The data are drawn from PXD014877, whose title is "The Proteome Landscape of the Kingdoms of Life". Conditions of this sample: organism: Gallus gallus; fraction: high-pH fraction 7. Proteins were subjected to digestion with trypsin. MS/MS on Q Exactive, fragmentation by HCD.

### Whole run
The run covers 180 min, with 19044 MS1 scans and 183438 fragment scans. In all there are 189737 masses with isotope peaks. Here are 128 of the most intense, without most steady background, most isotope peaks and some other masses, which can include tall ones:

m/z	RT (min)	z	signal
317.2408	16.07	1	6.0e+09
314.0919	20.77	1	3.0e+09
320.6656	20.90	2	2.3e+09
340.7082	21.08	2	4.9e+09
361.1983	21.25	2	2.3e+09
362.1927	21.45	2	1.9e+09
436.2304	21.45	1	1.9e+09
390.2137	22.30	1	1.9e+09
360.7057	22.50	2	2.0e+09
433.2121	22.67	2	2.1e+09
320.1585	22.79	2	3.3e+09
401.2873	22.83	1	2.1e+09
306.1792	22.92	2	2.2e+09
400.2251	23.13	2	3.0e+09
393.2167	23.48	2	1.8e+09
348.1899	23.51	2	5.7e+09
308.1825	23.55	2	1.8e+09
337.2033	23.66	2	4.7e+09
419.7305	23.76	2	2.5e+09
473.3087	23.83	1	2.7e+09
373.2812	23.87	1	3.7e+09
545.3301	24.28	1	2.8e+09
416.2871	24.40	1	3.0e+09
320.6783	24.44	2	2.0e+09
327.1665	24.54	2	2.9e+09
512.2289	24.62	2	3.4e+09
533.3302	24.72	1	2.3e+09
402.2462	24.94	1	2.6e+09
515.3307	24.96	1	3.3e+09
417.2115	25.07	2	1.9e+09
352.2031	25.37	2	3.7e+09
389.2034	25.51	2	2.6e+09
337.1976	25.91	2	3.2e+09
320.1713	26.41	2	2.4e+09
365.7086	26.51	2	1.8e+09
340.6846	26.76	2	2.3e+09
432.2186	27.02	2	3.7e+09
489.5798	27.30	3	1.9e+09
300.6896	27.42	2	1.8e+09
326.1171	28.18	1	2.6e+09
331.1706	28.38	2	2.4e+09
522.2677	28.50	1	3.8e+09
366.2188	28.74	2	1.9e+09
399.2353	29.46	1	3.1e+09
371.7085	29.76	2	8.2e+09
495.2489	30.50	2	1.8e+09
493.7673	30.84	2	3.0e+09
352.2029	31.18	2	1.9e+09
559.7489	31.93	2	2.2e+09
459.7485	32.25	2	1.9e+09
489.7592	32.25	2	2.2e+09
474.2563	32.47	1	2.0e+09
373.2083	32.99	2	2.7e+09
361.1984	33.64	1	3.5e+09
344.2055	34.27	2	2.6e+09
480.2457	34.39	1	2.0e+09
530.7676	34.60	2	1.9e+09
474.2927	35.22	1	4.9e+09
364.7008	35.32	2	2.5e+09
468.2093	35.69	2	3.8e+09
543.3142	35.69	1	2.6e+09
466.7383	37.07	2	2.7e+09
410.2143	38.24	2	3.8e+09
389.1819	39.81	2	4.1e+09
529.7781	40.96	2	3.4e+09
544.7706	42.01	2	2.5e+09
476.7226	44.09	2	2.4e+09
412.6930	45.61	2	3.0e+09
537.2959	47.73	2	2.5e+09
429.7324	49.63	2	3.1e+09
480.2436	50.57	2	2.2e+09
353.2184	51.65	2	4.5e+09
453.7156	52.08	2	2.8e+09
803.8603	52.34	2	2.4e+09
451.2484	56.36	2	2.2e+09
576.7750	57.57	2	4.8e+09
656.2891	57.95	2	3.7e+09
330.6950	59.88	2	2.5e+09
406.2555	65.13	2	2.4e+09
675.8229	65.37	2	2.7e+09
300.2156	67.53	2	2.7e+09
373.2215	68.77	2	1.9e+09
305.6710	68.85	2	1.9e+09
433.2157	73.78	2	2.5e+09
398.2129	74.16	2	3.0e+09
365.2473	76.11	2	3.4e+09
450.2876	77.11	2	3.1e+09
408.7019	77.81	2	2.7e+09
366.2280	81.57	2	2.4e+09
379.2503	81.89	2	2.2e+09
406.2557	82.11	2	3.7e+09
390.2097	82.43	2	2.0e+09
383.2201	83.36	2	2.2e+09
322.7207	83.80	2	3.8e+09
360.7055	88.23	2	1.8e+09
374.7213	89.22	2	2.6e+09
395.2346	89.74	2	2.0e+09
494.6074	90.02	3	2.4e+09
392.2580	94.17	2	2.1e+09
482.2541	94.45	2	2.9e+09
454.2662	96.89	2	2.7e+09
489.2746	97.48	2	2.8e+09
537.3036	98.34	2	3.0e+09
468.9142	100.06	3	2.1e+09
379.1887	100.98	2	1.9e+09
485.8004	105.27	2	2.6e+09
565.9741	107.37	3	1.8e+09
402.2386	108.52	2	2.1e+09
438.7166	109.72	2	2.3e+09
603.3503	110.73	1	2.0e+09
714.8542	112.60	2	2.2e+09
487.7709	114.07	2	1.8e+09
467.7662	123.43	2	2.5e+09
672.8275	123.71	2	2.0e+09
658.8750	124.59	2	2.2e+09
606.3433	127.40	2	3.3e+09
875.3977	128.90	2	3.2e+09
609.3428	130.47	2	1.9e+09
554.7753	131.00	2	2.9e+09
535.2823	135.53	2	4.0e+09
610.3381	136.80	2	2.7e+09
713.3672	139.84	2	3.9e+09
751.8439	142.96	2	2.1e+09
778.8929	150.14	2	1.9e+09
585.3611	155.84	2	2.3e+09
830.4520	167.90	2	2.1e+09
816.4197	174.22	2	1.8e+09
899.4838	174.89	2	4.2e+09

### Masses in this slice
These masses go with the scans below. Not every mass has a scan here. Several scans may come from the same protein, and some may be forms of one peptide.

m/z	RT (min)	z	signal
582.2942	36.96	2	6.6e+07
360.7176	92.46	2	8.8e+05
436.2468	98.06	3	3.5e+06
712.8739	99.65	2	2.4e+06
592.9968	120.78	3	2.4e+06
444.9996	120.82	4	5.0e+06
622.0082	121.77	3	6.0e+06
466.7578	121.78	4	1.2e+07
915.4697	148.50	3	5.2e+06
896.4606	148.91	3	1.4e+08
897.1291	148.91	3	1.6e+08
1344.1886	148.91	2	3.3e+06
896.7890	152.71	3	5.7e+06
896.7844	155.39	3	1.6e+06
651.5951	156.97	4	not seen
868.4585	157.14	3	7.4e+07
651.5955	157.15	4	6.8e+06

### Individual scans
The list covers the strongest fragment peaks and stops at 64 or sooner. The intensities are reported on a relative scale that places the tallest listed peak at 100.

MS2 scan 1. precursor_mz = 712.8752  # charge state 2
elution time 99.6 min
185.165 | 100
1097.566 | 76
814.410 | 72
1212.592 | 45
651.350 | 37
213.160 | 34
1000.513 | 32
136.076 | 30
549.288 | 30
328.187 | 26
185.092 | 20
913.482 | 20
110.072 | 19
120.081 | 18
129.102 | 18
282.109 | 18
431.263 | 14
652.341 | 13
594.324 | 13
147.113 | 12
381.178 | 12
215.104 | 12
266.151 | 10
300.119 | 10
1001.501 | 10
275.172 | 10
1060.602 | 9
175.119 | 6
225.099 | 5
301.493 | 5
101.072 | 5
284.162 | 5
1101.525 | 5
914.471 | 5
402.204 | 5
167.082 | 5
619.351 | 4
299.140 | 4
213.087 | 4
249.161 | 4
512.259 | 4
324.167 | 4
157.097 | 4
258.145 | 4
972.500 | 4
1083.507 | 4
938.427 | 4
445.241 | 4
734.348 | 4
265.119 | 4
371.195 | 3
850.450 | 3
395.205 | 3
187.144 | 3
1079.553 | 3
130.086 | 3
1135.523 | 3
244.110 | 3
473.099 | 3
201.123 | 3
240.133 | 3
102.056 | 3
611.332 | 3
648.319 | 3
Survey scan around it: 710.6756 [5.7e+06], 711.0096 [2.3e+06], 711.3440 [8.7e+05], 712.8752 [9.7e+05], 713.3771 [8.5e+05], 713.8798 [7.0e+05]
Suggested sequence: LVDPSVYGYGVQK
Probability: 99%
Annotation: a2 (185.165) | y10 (1097.566) | y7 (814.410) | y11 (1212.592) | y6 (651.350) | b2 (213.160) | y9 (1000.513) | immonium Y (136.076) | y10^2 (549.288) | b3 (328.187) | PS internal (185.092) | y8 (913.482) | y1-18 (129.102) | DPS-18 internal (282.109) | y4 (431.263) | y5 (594.324) | y1 (147.113) | VD internal (215.104) | PSV-18 internal (266.151) | DPS internal (300.119) | y2 (275.172) | immonium Q (101.072) | PSV internal (284.162) | PS-18 internal (167.082) | DP internal (213.087) | GV internal (157.097) | y2-17 (258.145) | y10-18 (1079.553) | y1-17 (130.086)

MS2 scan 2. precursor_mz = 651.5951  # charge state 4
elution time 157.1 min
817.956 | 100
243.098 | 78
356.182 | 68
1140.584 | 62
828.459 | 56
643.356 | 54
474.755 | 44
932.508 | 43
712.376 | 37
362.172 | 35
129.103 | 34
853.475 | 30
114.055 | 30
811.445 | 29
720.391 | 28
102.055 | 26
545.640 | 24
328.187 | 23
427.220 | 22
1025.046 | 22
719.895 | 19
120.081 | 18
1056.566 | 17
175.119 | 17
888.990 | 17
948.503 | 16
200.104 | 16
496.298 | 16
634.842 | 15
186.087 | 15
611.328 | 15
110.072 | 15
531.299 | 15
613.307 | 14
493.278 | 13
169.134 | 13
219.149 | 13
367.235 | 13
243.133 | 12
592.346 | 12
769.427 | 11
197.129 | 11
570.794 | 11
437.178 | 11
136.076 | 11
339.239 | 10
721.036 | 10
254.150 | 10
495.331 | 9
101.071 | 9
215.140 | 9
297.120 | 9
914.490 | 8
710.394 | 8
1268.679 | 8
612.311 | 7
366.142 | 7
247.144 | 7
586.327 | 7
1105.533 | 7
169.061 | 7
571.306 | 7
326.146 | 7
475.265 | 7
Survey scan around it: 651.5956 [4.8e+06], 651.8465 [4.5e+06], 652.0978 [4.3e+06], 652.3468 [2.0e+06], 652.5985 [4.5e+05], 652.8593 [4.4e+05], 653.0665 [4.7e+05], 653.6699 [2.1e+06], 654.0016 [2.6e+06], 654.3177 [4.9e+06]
Suggested sequence: [Acetyl]-AELAQGQSAAPVGIKPEGFVDALHR
Probability: 99%
Annotation: y15^2 (817.956) | b2 (243.098) | b3 (356.182) | y10 (1140.584) | y18^2 (932.508) | FVD internal (362.172) | y16^2 (853.475) | b1 (114.055) | y13^2 isotope (720.391) | immonium E (102.055) | y15^3 (545.640) | a3 (328.187) | b4 (427.220) | y20^2 (1025.046) | y13^2 (719.895) | immonium F (120.081) | y1 (175.119) | y17^2 (888.990) | AQ internal (200.104) | y4 (496.298) | y11^2 (634.842) | QG internal (186.087) | y5 (611.328) | immonium H (110.072) | PV-28 internal (169.134) | FV-28 internal (219.149) | PVGI internal (367.235) | EL internal (243.133) | y14^2 (769.427) | PV internal (197.129) | y10^2 (570.794) | IKP internal (339.239) | PVG internal (254.150) | PVGIK internal (495.331) | immonium Q (101.071) | EL-28 internal (215.140) | y8 (914.490) | y6 (710.394) | y11 (1268.679) | FV internal (247.144)

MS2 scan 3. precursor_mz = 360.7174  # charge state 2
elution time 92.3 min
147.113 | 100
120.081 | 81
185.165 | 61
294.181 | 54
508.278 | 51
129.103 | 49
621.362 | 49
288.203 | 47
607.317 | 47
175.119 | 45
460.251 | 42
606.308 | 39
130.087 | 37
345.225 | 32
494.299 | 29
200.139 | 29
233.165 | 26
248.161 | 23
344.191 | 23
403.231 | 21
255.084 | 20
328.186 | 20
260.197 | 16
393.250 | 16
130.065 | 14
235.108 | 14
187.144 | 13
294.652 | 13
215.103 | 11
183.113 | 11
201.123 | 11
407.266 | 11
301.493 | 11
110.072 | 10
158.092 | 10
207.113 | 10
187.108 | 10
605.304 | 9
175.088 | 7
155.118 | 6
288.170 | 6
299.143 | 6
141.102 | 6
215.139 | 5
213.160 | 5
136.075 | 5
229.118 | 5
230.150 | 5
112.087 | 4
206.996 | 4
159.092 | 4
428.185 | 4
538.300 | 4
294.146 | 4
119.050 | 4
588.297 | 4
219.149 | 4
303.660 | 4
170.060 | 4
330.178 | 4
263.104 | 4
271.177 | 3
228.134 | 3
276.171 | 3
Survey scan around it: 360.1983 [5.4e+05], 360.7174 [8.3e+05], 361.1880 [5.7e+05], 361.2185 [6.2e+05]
Suggested sequence: unknown

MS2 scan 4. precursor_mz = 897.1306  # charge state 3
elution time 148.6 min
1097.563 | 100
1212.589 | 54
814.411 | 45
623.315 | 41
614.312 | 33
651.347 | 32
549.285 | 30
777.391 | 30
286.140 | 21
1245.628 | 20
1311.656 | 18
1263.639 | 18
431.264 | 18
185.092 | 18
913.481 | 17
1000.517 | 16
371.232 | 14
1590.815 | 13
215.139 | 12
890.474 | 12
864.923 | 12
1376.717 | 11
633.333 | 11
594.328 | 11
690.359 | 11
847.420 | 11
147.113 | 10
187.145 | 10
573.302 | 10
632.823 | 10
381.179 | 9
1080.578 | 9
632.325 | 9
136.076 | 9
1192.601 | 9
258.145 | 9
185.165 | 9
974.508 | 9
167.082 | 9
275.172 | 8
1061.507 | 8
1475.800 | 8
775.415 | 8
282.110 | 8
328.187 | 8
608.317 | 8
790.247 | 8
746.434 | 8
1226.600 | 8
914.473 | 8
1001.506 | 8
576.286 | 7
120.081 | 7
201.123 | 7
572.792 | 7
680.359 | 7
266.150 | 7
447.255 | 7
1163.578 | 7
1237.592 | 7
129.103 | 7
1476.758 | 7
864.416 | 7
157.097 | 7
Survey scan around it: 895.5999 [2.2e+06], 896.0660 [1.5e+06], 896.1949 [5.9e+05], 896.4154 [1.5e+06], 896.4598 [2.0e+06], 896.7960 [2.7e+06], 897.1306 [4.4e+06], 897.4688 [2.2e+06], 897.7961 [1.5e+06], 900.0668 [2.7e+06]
Suggested sequence: IGDIPHLNNSTTLVDPSVYGYGVQK at M+2
Probability: 99%
Annotation: y10 (1097.563) | y11 (1212.589) | y7 (814.411) | b12-18^2 (623.315) | y6 (651.347) | y10^2 (549.285) | b3 (286.140) | b12-18 (1245.628) | y12 (1311.656) | b12 (1263.639) | y4 (431.264) | PS internal (185.092) | y8 (913.481) | y9 (1000.517) | b15 (1590.815) | TL internal (215.139) | b13 (1376.717) | b6 (633.333) | y5 (594.328) | y1 (147.113) | TL-28 internal (187.145) | b12^2 isotope (632.823) | b12^2 (632.325) | immonium Y (136.076) | y22-18^2 (1192.601) | a3 (258.145) | b9 (974.508) | PS-18 internal (167.082) | y2 (275.172) | b14 (1475.800) | LVD internal (328.187) | y17^2 (914.473) | PHLNN internal (576.286) | b11-18^2 (572.792) | b13-17^2 (680.359) | y1-18 (129.103) | GV internal (157.097)

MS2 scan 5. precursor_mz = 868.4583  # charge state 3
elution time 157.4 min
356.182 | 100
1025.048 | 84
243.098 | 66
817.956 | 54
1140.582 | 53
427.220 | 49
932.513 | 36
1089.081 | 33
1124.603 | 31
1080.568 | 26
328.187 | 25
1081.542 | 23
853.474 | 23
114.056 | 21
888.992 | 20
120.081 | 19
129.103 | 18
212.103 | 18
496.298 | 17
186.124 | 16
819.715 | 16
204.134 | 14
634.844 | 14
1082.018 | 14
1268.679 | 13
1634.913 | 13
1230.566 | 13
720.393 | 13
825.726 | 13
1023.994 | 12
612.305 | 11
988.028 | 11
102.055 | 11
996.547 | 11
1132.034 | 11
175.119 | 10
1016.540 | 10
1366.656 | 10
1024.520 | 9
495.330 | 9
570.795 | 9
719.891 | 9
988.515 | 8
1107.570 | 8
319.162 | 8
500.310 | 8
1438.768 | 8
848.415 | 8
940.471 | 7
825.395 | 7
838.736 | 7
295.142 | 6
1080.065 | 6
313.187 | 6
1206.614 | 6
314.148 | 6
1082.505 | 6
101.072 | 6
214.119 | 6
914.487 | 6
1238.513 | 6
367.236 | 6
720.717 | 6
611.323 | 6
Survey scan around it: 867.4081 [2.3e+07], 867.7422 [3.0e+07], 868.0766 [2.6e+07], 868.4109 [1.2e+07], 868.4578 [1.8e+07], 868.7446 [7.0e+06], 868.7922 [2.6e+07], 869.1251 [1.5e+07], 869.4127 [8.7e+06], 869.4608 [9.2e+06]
Same neutral mass as scan 2, at another charge and at about the same time. Recurring here: that scan's y11, y11^2, y13^2, y15^2, y16^2, y17^2, y18^2 and y20^2.
Suggested sequence: [Acetyl]-AELAQGQSAAPVGIKPEGFVDALHR
Probability: 99%
Annotation: b3 (356.182) | y20^2 (1025.048) | b2 (243.098) | y15^2 (817.956) | y10 (1140.582) | b4 (427.220) | y18^2 (932.513) | y21^2 (1089.081) | y22^2 (1124.603) | y21-17^2 (1080.568) | a3 (328.187) | b22-17^2 (1081.542) | y16^2 (853.474) | b1 (114.056) | y17^2 (888.992) | immonium F (120.081) | y4 (496.298) | y11^2 (634.844) | y11 (1268.679) | y15 (1634.913) | y13^2 isotope (720.393) | b6 (612.305) | b20-18^2 (988.028) | immonium E (102.055) | y19^2 (996.547) | y1 (175.119) | y20-17^2 (1016.540) | PVGIK internal (495.330) | y10^2 (570.795) | y13^2 (719.891) | b20-17^2 (988.515) | y13 (1438.768) | y21-18^2 (1080.065) | LAQ internal (313.187) | b24-17^2 (1206.614) | QGQ internal (314.148) | immonium Q (101.072) | y8 (914.487) | PVGI internal (367.236) | y5 (611.323)

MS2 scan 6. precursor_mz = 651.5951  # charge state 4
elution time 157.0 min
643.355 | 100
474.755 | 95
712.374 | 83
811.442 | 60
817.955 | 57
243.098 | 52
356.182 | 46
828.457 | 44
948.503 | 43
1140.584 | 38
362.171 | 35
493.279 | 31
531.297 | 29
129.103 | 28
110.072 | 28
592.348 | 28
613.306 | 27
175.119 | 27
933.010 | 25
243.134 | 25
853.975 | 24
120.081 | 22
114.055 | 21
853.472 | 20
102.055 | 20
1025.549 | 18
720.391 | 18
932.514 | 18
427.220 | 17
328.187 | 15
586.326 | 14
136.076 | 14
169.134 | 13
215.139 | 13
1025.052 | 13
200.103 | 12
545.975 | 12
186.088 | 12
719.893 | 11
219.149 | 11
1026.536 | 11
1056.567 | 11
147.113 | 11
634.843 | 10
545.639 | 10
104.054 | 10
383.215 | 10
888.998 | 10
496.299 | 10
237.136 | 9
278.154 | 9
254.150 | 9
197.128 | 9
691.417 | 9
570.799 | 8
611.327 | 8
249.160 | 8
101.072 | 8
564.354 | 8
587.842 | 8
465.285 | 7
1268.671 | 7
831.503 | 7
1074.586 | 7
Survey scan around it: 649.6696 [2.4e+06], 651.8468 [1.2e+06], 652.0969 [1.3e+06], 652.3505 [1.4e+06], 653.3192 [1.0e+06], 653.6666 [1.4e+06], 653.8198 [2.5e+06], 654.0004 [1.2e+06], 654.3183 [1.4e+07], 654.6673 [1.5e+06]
Same precursor as scan 2 and at about the same time. The peaks in common include that scan's y11^2, y13^2, y15^2, y15^3, y16^2, y17^2, y18^2 and y20^2.
Suggested sequence: [Acetyl]-AELAQGQSAAPVGIKPEGFVDALHR
Probability: 99%
Annotation: y15^2 (817.955) | b2 (243.098) | b3 (356.182) | y10 (1140.584) | FVD internal (362.171) | immonium H (110.072) | y1 (175.119) | y18^2 isotope (933.010) | y16^2 isotope (853.975) | immonium F (120.081) | b1 (114.055) | y16^2 (853.472) | immonium E (102.055) | y20^2 isotope (1025.549) | y13^2 isotope (720.391) | y18^2 (932.514) | b4 (427.220) | a3 (328.187) | y20^2 (1025.052) | y15^3 isotope (545.975) | y13^2 (719.893) | y11^2 (634.843) | y15^3 (545.639) | y17^2 (888.998) | y4 (496.299) | PVG internal (254.150) | y10^2 (570.799) | y5 (611.327) | immonium Q (101.072) | y11 (1268.671)

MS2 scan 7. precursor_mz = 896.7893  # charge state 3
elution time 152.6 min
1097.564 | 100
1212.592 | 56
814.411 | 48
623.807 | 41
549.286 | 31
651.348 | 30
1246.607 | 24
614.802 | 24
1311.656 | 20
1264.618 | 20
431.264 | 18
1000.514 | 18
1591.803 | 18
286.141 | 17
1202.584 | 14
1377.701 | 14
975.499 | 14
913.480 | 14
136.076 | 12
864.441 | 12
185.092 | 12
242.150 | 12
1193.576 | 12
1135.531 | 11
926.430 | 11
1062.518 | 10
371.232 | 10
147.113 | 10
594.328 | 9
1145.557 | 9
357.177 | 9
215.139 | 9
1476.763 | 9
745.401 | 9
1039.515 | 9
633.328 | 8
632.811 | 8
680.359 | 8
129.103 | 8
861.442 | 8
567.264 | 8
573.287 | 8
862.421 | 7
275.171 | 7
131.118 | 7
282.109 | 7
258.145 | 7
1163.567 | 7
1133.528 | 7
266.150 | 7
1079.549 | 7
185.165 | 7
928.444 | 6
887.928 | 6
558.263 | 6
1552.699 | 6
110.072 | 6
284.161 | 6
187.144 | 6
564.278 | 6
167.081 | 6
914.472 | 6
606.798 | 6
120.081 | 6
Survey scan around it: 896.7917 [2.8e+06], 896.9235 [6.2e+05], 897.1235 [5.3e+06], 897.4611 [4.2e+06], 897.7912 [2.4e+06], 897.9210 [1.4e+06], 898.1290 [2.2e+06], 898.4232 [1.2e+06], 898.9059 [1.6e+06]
Against scan 1, the neutral mass is about 1263.61 Da heavier. The peaks in common include that scan's y5, y6, y7, y8, y9, y10, y10^2 and y11. Shifted by that mass: that scan's b2 to 1476.763 (b14 here), b3 to 1591.803 (b15 here).
Suggested sequence: IGDIPHLN[Deamidated]NSTTLVDPSVYGYGVQK
Probability: 85%
Alternatives: IGDIPHLNN[Deamidated]STTLVDPSVYGYGVQK [10%]
Annotation, assuming the first: y10 (1097.564) | y11 (1212.592) | y7 (814.411) | b12-18^2 (623.807) | y10^2 (549.286) | y6 (651.348) | b12-18 (1246.607) | y12 (1311.656) | b12 (1264.618) | y4 (431.264) | y9 (1000.514) | b15 (1591.803) | b3 (286.141) | b13 (1377.701) | b9 (975.499) | y8 (913.480) | immonium Y (136.076) | PS internal (185.092) | b10 (1062.518) | y1 (147.113) | y5 (594.328) | y21^2 (1145.557) | TL internal (215.139) | b14 (1476.763) | b20-17^2 (1039.515) | b6 (633.328) | b12^2 (632.811) | b13-18^2 (680.359) | y1-18 (129.103) | b8 (861.442) | b11-18^2 (573.287) | y2 (275.171) | a3 (258.145) | b11 (1163.567) | PSV-18 internal (266.150) | y10-18 (1079.549) | immonium H (110.072) | PSV internal (284.161) | TL-28 internal (187.144) | PS-18 internal (167.081) | y17^2 (914.472) | y11^2 (606.798)

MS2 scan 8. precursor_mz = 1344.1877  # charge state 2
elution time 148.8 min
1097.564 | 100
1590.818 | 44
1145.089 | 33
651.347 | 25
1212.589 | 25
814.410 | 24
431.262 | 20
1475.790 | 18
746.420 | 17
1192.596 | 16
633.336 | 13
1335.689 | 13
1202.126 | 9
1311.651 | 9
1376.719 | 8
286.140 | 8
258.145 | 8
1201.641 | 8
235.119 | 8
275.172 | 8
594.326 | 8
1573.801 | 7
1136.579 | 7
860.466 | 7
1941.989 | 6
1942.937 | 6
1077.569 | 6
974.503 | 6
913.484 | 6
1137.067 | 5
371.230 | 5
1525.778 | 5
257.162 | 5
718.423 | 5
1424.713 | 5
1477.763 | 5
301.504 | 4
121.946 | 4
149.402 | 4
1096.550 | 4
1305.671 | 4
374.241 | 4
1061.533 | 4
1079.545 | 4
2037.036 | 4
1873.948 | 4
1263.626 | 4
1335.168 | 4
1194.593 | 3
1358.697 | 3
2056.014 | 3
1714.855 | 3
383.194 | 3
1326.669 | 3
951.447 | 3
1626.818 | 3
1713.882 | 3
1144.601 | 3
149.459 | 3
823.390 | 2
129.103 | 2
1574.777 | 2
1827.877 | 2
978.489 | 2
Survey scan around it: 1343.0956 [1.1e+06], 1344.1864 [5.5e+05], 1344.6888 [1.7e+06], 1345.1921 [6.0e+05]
Compared with scan 7, the neutral mass is about 0.99 Da lighter. Recurring here: that scan's y4, y5, y6, y7, y8, y10, y11 and y12. Shifted by that mass: that scan's b8 to 860.466, b9 to 974.503, b10 to 1061.533, b12 to 1263.626, b13 to 1376.719.
Suggested sequence: IGDIPHLNNSTTLVDPSVYGYGVQK
Probability: 99%
Annotation: y10 (1097.564) | b15 (1590.818) | y21^2 (1145.089) | y6 (651.347) | y11 (1212.589) | y7 (814.410) | y4 (431.262) | b14 (1475.790) | b7 (746.420) | b6 (633.336) | parent-17^2 (1335.689) | y12 (1311.651) | b13 (1376.719) | b3 (286.140) | a3 (258.145) | y22^2 (1201.641) | PH internal (235.119) | y2 (275.172) | y5 (594.326) | b15-17 (1573.801) | y21-17^2 (1136.579) | b8 (860.466) | b9 (974.503) | y8 (913.484) | y14 (1525.778) | y2-18 (257.162) | a7 (718.423) | y20^2 (1096.550) | y3 (374.241) | b10 (1061.533) | y10-18 (1079.545) | b19 (2037.036) | b18 (1873.948) | b12 (1263.626) | parent-18^2 (1335.168) | y11-18 (1194.593) | b13-18 (1358.697) | GDIP internal (383.194) | y15 (1626.818) | y16 (1713.882) | y1-18 (129.103)

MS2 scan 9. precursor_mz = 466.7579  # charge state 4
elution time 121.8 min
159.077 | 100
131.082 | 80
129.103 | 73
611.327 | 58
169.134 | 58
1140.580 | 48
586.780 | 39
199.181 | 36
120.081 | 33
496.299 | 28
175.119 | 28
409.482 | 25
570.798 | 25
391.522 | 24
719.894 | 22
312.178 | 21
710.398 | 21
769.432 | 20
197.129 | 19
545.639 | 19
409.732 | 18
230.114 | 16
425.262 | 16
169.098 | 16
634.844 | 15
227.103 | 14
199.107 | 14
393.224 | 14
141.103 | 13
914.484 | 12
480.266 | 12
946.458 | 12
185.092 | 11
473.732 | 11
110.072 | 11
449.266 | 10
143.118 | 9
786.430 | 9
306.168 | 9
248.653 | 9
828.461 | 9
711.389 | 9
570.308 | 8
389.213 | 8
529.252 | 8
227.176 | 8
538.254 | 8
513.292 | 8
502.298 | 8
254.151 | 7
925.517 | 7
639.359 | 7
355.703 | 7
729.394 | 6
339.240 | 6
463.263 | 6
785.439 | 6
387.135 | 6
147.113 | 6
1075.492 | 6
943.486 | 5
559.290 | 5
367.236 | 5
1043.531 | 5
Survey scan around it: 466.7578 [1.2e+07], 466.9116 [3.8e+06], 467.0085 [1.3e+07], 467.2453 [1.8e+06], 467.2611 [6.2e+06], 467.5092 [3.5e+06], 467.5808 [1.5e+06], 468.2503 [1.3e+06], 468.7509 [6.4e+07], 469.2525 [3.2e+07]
Compared with scan 2, this peptide measures about 739.35 Da lighter. Recurring here: that scan's y6, y8, y10, y10^2, y11^2, y13^2, y14^2 and y15^3.
Suggested sequence: SAAPVGIKPEGFVDALHR
Probability: 99%
Annotation: b2 (159.077) | a2 (131.082) | y5 (611.327) | PV-28 internal (169.134) | y10 (1140.580) | immonium F (120.081) | y4 (496.299) | y1 (175.119) | y15^4 (409.482) | y10^2 (570.798) | y13^2 (719.894) | y2 (312.178) | y6 (710.398) | y14^2 (769.432) | PV internal (197.129) | y15^3 (545.639) | y15^4 isotope (409.732) | b3 (230.114) | y3 (425.262) | AP internal (169.098) | y11^2 (634.844) | PE internal (227.103) | PE-28 internal (199.107) | AP-28 internal (141.103) | y8 (914.484) | y13^3 (480.266) | immonium H (110.072) | y5^2 (306.168) | y4^2 (248.653) | y14^3 (513.292) | PVG internal (254.151) | y6^2 (355.703) | IKP internal (339.240) | PVGI internal (367.236) | y9 (1043.531)

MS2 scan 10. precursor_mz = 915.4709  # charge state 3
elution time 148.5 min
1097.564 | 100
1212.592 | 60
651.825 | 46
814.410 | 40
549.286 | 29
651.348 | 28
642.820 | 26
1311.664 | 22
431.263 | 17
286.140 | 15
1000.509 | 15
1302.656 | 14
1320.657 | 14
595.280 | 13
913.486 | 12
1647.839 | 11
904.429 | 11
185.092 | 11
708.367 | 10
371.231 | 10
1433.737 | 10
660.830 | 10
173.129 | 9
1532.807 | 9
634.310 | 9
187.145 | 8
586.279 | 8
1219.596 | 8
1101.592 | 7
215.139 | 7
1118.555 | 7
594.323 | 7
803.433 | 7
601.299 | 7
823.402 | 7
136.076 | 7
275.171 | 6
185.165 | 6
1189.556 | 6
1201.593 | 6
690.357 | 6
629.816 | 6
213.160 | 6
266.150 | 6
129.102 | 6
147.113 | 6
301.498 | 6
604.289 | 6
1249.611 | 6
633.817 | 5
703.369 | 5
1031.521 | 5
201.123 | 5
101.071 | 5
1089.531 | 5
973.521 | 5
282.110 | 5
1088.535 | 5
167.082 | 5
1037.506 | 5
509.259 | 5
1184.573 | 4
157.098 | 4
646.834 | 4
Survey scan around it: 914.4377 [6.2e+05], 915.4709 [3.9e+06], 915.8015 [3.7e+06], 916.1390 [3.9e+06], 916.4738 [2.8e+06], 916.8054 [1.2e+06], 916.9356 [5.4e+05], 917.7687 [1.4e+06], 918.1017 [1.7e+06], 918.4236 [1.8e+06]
Against scan 8, this peptide measures about 57.03 Da heavier. The peaks in common include that scan's y4, y5, y6, y7, y8, y10, y11 and y12. Shifted by that mass: scan 8's b6 to 690.357, b7 to 803.433, b9 to 1031.521, b10 to 1118.555, b12 to 1320.657.
Suggested sequence: IGDIPH[Carbamidomethyl]LNNSTTLVDPSVYGYGVQK
Probability: 70%
Annotation: y10 (1097.564) | y11 (1212.592) | b12-18^2 (651.825) | y7 (814.410) | y10^2 (549.286) | y6 (651.348) | y12 (1311.664) | y4 (431.263) | b3 (286.140) | y9 (1000.509) | b12-18 (1302.656) | b12 (1320.657) | y8 (913.486) | b15 (1647.839) | PS internal (185.092) | b13-18^2 (708.367) | b13 (1433.737) | b12^2 (660.830) | b14 (1532.807) | TL-28 internal (187.145) | b11 (1219.596) | TL internal (215.139) | b10 (1118.555) | y5 (594.323) | b7 (803.433) | b11-18^2 (601.299) | immonium Y (136.076) | y2 (275.171) | LV-28 internal (185.165) | b11-18 (1201.593) | b6 (690.357) | LV internal (213.160) | y1-18 (129.102) | y1 (147.113) | b9 (1031.521) | immonium Q (101.071) | PS-18 internal (167.082) | GV internal (157.098)

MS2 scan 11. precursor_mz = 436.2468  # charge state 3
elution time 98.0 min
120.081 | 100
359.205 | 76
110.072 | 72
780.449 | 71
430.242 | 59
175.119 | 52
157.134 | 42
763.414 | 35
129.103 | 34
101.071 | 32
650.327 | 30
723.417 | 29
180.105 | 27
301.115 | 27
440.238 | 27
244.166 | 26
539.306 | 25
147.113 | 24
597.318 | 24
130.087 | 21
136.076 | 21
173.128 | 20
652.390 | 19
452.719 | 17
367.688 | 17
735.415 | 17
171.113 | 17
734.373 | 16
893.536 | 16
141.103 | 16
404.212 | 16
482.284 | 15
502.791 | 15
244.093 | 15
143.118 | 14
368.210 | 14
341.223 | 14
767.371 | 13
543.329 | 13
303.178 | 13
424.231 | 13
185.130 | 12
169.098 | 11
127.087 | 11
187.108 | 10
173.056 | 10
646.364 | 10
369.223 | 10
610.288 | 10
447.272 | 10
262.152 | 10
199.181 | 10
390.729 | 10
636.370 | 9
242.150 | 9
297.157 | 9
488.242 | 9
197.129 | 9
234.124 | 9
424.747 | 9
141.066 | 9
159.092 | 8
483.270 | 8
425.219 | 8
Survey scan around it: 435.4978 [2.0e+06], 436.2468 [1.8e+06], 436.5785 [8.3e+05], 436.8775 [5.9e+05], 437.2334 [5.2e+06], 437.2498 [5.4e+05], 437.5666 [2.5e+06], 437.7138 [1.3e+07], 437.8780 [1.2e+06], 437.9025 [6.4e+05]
Suggested sequence: IGN[Deamidated]QLGALVHQR
Probability: 75%
Alternatives: IGNQ[Deamidated]LGALVHQR [25%]
Annotation, assuming the first: immonium H (110.072) | y7 (780.449) | parent-18^3 (430.242) | y1 (175.119) | y7-17 (763.414) | immonium Q (101.071) | GN[Deamidated]Q internal (301.115) | y3 (440.238) | y4 (539.306) | y11^2 (597.318) | y5 (652.390) | b2 (171.113) | y8 (893.536) | y9-17^2 (502.791) | a2 (143.118) | y2 (303.178) | y8^2 (447.272) | y7^2 (390.729) | LGA internal (242.150)

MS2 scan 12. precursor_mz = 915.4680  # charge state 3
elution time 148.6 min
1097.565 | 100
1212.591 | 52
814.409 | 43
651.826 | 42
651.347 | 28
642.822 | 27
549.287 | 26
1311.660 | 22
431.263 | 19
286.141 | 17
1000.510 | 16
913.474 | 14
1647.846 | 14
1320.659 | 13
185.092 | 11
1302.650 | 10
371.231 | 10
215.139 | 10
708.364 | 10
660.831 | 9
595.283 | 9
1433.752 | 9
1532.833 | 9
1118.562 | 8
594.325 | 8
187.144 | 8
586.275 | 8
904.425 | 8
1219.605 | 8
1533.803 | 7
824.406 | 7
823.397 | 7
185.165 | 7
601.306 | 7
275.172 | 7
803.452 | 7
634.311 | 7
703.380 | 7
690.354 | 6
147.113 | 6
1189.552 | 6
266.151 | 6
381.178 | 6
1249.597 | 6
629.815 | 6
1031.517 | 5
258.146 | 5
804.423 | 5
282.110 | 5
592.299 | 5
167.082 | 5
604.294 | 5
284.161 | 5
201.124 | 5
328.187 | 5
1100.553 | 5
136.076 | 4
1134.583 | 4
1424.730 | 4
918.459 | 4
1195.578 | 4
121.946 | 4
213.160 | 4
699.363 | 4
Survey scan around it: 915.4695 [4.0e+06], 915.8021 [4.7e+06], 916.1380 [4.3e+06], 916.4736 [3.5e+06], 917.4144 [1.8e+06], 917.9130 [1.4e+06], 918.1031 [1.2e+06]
Relative to scan 8, the neutral mass is about 57.02 Da heavier. Shared peaks include scan 8's y4, y5, y6, y7, y8, y10, y11 and y12. Shifted by that mass: scan 8's b6 to 690.354, b7 to 803.452, b9 to 1031.517, b10 to 1118.562, b12 to 1320.659.
Suggested sequence: IGDIPH[Carbamidomethyl]LNNSTTLVDPSVYGYGVQK
Probability: 70%
Annotation: y10 (1097.565) | y11 (1212.591) | y7 (814.409) | b12-18^2 (651.826) | y6 (651.347) | y10^2 (549.287) | y12 (1311.660) | y4 (431.263) | b3 (286.141) | y9 (1000.510) | y8 (913.474) | b15 (1647.846) | b12 (1320.659) | PS internal (185.092) | b12-18 (1302.650) | TL internal (215.139) | b13-18^2 (708.364) | b12^2 (660.831) | b13 (1433.752) | b10 (1118.562) | y5 (594.325) | TL-28 internal (187.144) | b11 (1219.605) | LV-28 internal (185.165) | b11-18^2 (601.306) | y2 (275.172) | b7 (803.452) | b6 (690.354) | y1 (147.113) | PSV-18 internal (266.151) | b9 (1031.517) | a3 (258.146) | PS-18 internal (167.082) | PSV internal (284.161) | LVD internal (328.187) | b10-18 (1100.553) | immonium Y (136.076) | y13 (1424.730) | y11-17 (1195.578) | LV internal (213.160)

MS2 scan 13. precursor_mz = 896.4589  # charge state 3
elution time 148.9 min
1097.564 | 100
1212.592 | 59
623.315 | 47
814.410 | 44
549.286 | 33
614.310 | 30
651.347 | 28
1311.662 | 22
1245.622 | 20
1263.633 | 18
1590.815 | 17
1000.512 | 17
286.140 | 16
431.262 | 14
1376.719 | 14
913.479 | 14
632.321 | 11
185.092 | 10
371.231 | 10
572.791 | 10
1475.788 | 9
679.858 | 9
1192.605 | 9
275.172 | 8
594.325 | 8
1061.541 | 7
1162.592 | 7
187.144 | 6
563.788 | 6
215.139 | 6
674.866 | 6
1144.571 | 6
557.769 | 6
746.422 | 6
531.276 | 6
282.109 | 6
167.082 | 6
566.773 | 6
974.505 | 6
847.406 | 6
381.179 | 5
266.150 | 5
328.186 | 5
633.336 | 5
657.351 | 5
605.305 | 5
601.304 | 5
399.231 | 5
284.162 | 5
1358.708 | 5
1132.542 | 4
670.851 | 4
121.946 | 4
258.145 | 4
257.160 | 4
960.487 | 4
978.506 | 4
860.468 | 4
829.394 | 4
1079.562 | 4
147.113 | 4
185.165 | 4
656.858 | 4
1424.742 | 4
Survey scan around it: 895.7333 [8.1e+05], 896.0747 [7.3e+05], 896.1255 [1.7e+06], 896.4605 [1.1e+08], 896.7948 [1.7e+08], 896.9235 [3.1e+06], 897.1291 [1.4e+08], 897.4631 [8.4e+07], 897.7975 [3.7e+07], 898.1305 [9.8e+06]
Same neutral mass as scan 8, in a different charge state and at about the same time. The peaks in common include scan 8's y4, y5, y6, y7, y8, y10, y11 and y12.
Suggested sequence: IGDIPHLNNSTTLVDPSVYGYGVQK
Probability: 99%
Annotation: y10 (1097.564) | y11 (1212.592) | b12-18^2 (623.315) | y7 (814.410) | y10^2 (549.286) | y6 (651.347) | y12 (1311.662) | b12-18 (1245.622) | b12 (1263.633) | b15 (1590.815) | y9 (1000.512) | b3 (286.140) | y4 (431.262) | b13 (1376.719) | y8 (913.479) | b12^2 (632.321) | PS internal (185.092) | b11-18^2 (572.791) | b14 (1475.788) | b13-18^2 (679.858) | y2 (275.172) | y5 (594.325) | b10 (1061.541) | b11 (1162.592) | TL-28 internal (187.144) | TL internal (215.139) | b11-18 (1144.571) | b7 (746.422) | b10^2 (531.276) | PS-18 internal (167.082) | b9 (974.505) | PSV-18 internal (266.150) | LVD internal (328.186) | b6 (633.336) | PSV internal (284.162) | b13-18 (1358.708) | a3 (258.145) | y2-18 (257.160) | b8 (860.468) | y10-18 (1079.562) | y1 (147.113) | y13 (1424.742)

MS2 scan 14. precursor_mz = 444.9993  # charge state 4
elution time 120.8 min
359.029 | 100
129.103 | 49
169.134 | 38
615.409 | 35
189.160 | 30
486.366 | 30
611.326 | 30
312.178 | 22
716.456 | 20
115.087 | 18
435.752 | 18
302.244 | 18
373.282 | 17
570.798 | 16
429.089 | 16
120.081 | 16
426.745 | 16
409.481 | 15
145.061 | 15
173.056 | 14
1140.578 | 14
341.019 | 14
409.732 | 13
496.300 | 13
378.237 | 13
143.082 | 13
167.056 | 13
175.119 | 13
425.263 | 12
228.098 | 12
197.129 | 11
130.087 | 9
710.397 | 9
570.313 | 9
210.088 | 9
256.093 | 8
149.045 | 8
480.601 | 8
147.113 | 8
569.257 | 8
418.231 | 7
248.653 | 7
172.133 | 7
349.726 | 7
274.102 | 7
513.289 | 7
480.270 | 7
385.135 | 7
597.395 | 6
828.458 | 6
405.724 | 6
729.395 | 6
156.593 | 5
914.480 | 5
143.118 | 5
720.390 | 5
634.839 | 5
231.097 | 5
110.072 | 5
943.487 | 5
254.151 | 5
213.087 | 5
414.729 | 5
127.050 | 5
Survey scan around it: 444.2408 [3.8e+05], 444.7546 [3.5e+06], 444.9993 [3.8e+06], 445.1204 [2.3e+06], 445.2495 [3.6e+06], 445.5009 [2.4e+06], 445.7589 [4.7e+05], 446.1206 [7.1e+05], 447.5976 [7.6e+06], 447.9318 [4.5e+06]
Relative to scan 9, the neutral mass is about 87.03 Da lighter. Recurring here: scan 9's y6, y8, y10, y10^2, y11^2, y13^3, y14^3 and y15^4. Shifted by that mass: scan 9's b3 to 143.082 (b2 here).
Suggested sequence: AAPVGIKPEGFVDALHR
Probability: 99%
Annotation: y5 (611.326) | y2 (312.178) | a2 (115.087) | y10^2 (570.798) | immonium F (120.081) | y15^4 (409.481) | y10 (1140.578) | y15^4 isotope (409.732) | y4 (496.300) | b2 (143.082) | y1 (175.119) | y3 (425.263) | y6 (710.397) | y13^3 isotope (480.601) | y4^2 (248.653) | y14^3 (513.289) | y13^3 (480.270) | y2^2 (156.593) | y8 (914.480) | y11^2 (634.839) | immonium H (110.072) | PVG internal (254.151)

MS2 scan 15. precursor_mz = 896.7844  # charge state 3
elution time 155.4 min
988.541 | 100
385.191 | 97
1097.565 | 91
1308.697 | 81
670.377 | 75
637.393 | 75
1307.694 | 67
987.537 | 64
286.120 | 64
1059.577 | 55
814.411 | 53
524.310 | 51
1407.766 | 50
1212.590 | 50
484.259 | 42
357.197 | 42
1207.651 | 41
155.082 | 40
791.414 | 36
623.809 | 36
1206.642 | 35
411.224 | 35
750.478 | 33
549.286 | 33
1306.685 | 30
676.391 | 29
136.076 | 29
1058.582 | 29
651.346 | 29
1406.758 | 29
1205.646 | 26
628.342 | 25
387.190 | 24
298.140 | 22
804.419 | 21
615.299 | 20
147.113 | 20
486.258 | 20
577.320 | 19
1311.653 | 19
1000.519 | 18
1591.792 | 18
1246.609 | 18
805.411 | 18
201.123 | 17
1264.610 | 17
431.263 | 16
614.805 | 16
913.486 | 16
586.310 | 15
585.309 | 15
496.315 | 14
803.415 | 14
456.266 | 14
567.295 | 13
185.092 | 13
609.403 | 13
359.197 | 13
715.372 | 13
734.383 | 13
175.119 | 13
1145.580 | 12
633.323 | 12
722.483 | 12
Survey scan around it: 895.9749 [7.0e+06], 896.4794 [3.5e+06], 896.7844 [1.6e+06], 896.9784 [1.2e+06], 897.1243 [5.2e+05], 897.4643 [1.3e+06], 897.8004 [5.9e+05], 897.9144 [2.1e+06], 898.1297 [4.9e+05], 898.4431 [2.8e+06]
Suggested sequence: IGDIPHLN[Deamidated]NSTTLVDPSVYGYGVQK
Probability: 45%
Alternatives: IGDIPHLNN[Deamidated]STTLVDPSVYGYGVQK [45%]
Annotation, assuming the first: y10 (1097.565) | y7 (814.411) | y11 (1212.590) | b12-18^2 (623.809) | y10^2 (549.286) | immonium Y (136.076) | y6 (651.346) | y13-18 (1406.758) | y1 (147.113) | y12 (1311.653) | y9 (1000.519) | b15 (1591.792) | b12-18 (1246.609) | y15-17^2 (805.411) | b12 (1264.610) | y4 (431.263) | y8 (913.486) | y21^2 (1145.580)

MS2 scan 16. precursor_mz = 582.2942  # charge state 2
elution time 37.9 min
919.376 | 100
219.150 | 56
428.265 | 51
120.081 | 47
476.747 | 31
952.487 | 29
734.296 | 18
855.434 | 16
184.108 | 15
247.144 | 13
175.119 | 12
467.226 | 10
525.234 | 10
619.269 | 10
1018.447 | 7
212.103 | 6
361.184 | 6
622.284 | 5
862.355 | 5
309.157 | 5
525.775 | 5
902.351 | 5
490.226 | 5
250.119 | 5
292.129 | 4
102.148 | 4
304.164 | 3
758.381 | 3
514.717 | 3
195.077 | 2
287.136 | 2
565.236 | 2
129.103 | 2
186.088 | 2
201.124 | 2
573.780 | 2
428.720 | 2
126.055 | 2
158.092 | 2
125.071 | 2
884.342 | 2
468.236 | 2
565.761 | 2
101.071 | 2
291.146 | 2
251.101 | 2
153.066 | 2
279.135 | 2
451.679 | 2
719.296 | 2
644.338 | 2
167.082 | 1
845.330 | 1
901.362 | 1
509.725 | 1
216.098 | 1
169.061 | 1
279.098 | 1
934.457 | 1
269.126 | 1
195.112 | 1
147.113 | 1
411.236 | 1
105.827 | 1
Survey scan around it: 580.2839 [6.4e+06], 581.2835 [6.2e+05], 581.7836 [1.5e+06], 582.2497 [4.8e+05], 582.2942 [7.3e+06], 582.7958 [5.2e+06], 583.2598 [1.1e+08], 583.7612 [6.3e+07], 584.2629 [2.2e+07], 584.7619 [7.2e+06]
Suggested sequence: NPPPNTDPGVR
Probability: 99%
Annotation: y4 (428.265) | y9^2 (476.747) | y9 (952.487) | y8 (855.434) | a2 (184.108) | y1 (175.119) | PPNTD internal (525.234) | b2 (212.103) | PPPNTD internal (622.284) | b3 (309.157) | b3-17 (292.129) | y7 (758.381) | b2-17 (195.077) | parent-17^2 (573.780) | y1-17 (158.092) | y9-17^2 (468.236) | b3-18 (291.146) | b7-17 (719.296) | y6 (644.338) | y4-17 (411.236)
Probable co-eluting peptide: FVGQDEEGER, 2+, precursor 583.26. Ions: b2 (247.144) | b3 (304.164) | y3 (361.184) | y4 (490.226) | y5 (619.269) | y6 (734.296) | b8 (862.355) | y8 (919.376) | y9 (1018.447)

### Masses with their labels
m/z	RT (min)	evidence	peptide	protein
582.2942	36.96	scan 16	NPPPNTDPGVR	FUBP3
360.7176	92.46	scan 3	unknown	-
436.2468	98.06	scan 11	IGN[Deamidated]QLGALVHQR (site uncertain)	FUBP3
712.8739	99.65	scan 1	LVDPSVYGYGVQK	FUBP3
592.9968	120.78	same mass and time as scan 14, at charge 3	AAPVGIKPEGFVDALHR	FUBP3
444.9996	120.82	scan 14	AAPVGIKPEGFVDALHR	FUBP3
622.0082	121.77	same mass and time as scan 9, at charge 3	SAAPVGIKPEGFVDALHR	FUBP3
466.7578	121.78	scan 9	SAAPVGIKPEGFVDALHR	FUBP3
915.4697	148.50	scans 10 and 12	IGDIPH[Carbamidomethyl]LNNSTTLVDPSVYGYGVQK (uncertain)	FUBP3, if the peptide is right
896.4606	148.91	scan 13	IGDIPHLNNSTTLVDPSVYGYGVQK	FUBP3
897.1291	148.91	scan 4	IGDIPHLNNSTTLVDPSVYGYGVQK at M+2	FUBP3
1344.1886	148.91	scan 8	IGDIPHLNNSTTLVDPSVYGYGVQK	FUBP3
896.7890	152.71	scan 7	IGDIPHLN[Deamidated]NSTTLVDPSVYGYGVQK (site uncertain)	FUBP3
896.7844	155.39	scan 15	IGDIPHLN[Deamidated]NSTTLVDPSVYGYGVQK (site uncertain)	FUBP3
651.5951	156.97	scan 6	[Acetyl]-AELAQGQSAAPVGIKPEGFVDALHR	FUBP3
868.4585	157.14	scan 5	[Acetyl]-AELAQGQSAAPVGIKPEGFVDALHR	FUBP3
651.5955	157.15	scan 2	[Acetyl]-AELAQGQSAAPVGIKPEGFVDALHR	FUBP3

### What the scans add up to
- Scans 1, 2, 4, 5, 6, 7, 8, 9, 11, 13, 14, 15 and 16: 7 peptides of Far upstream element binding protein 3 (FUBP3, A0A3Q2TU83). These scans cover residues 2-26, 34-58, 82-93 and 411-421 of its 586 residues. Scans 10 and 12 may belong here too.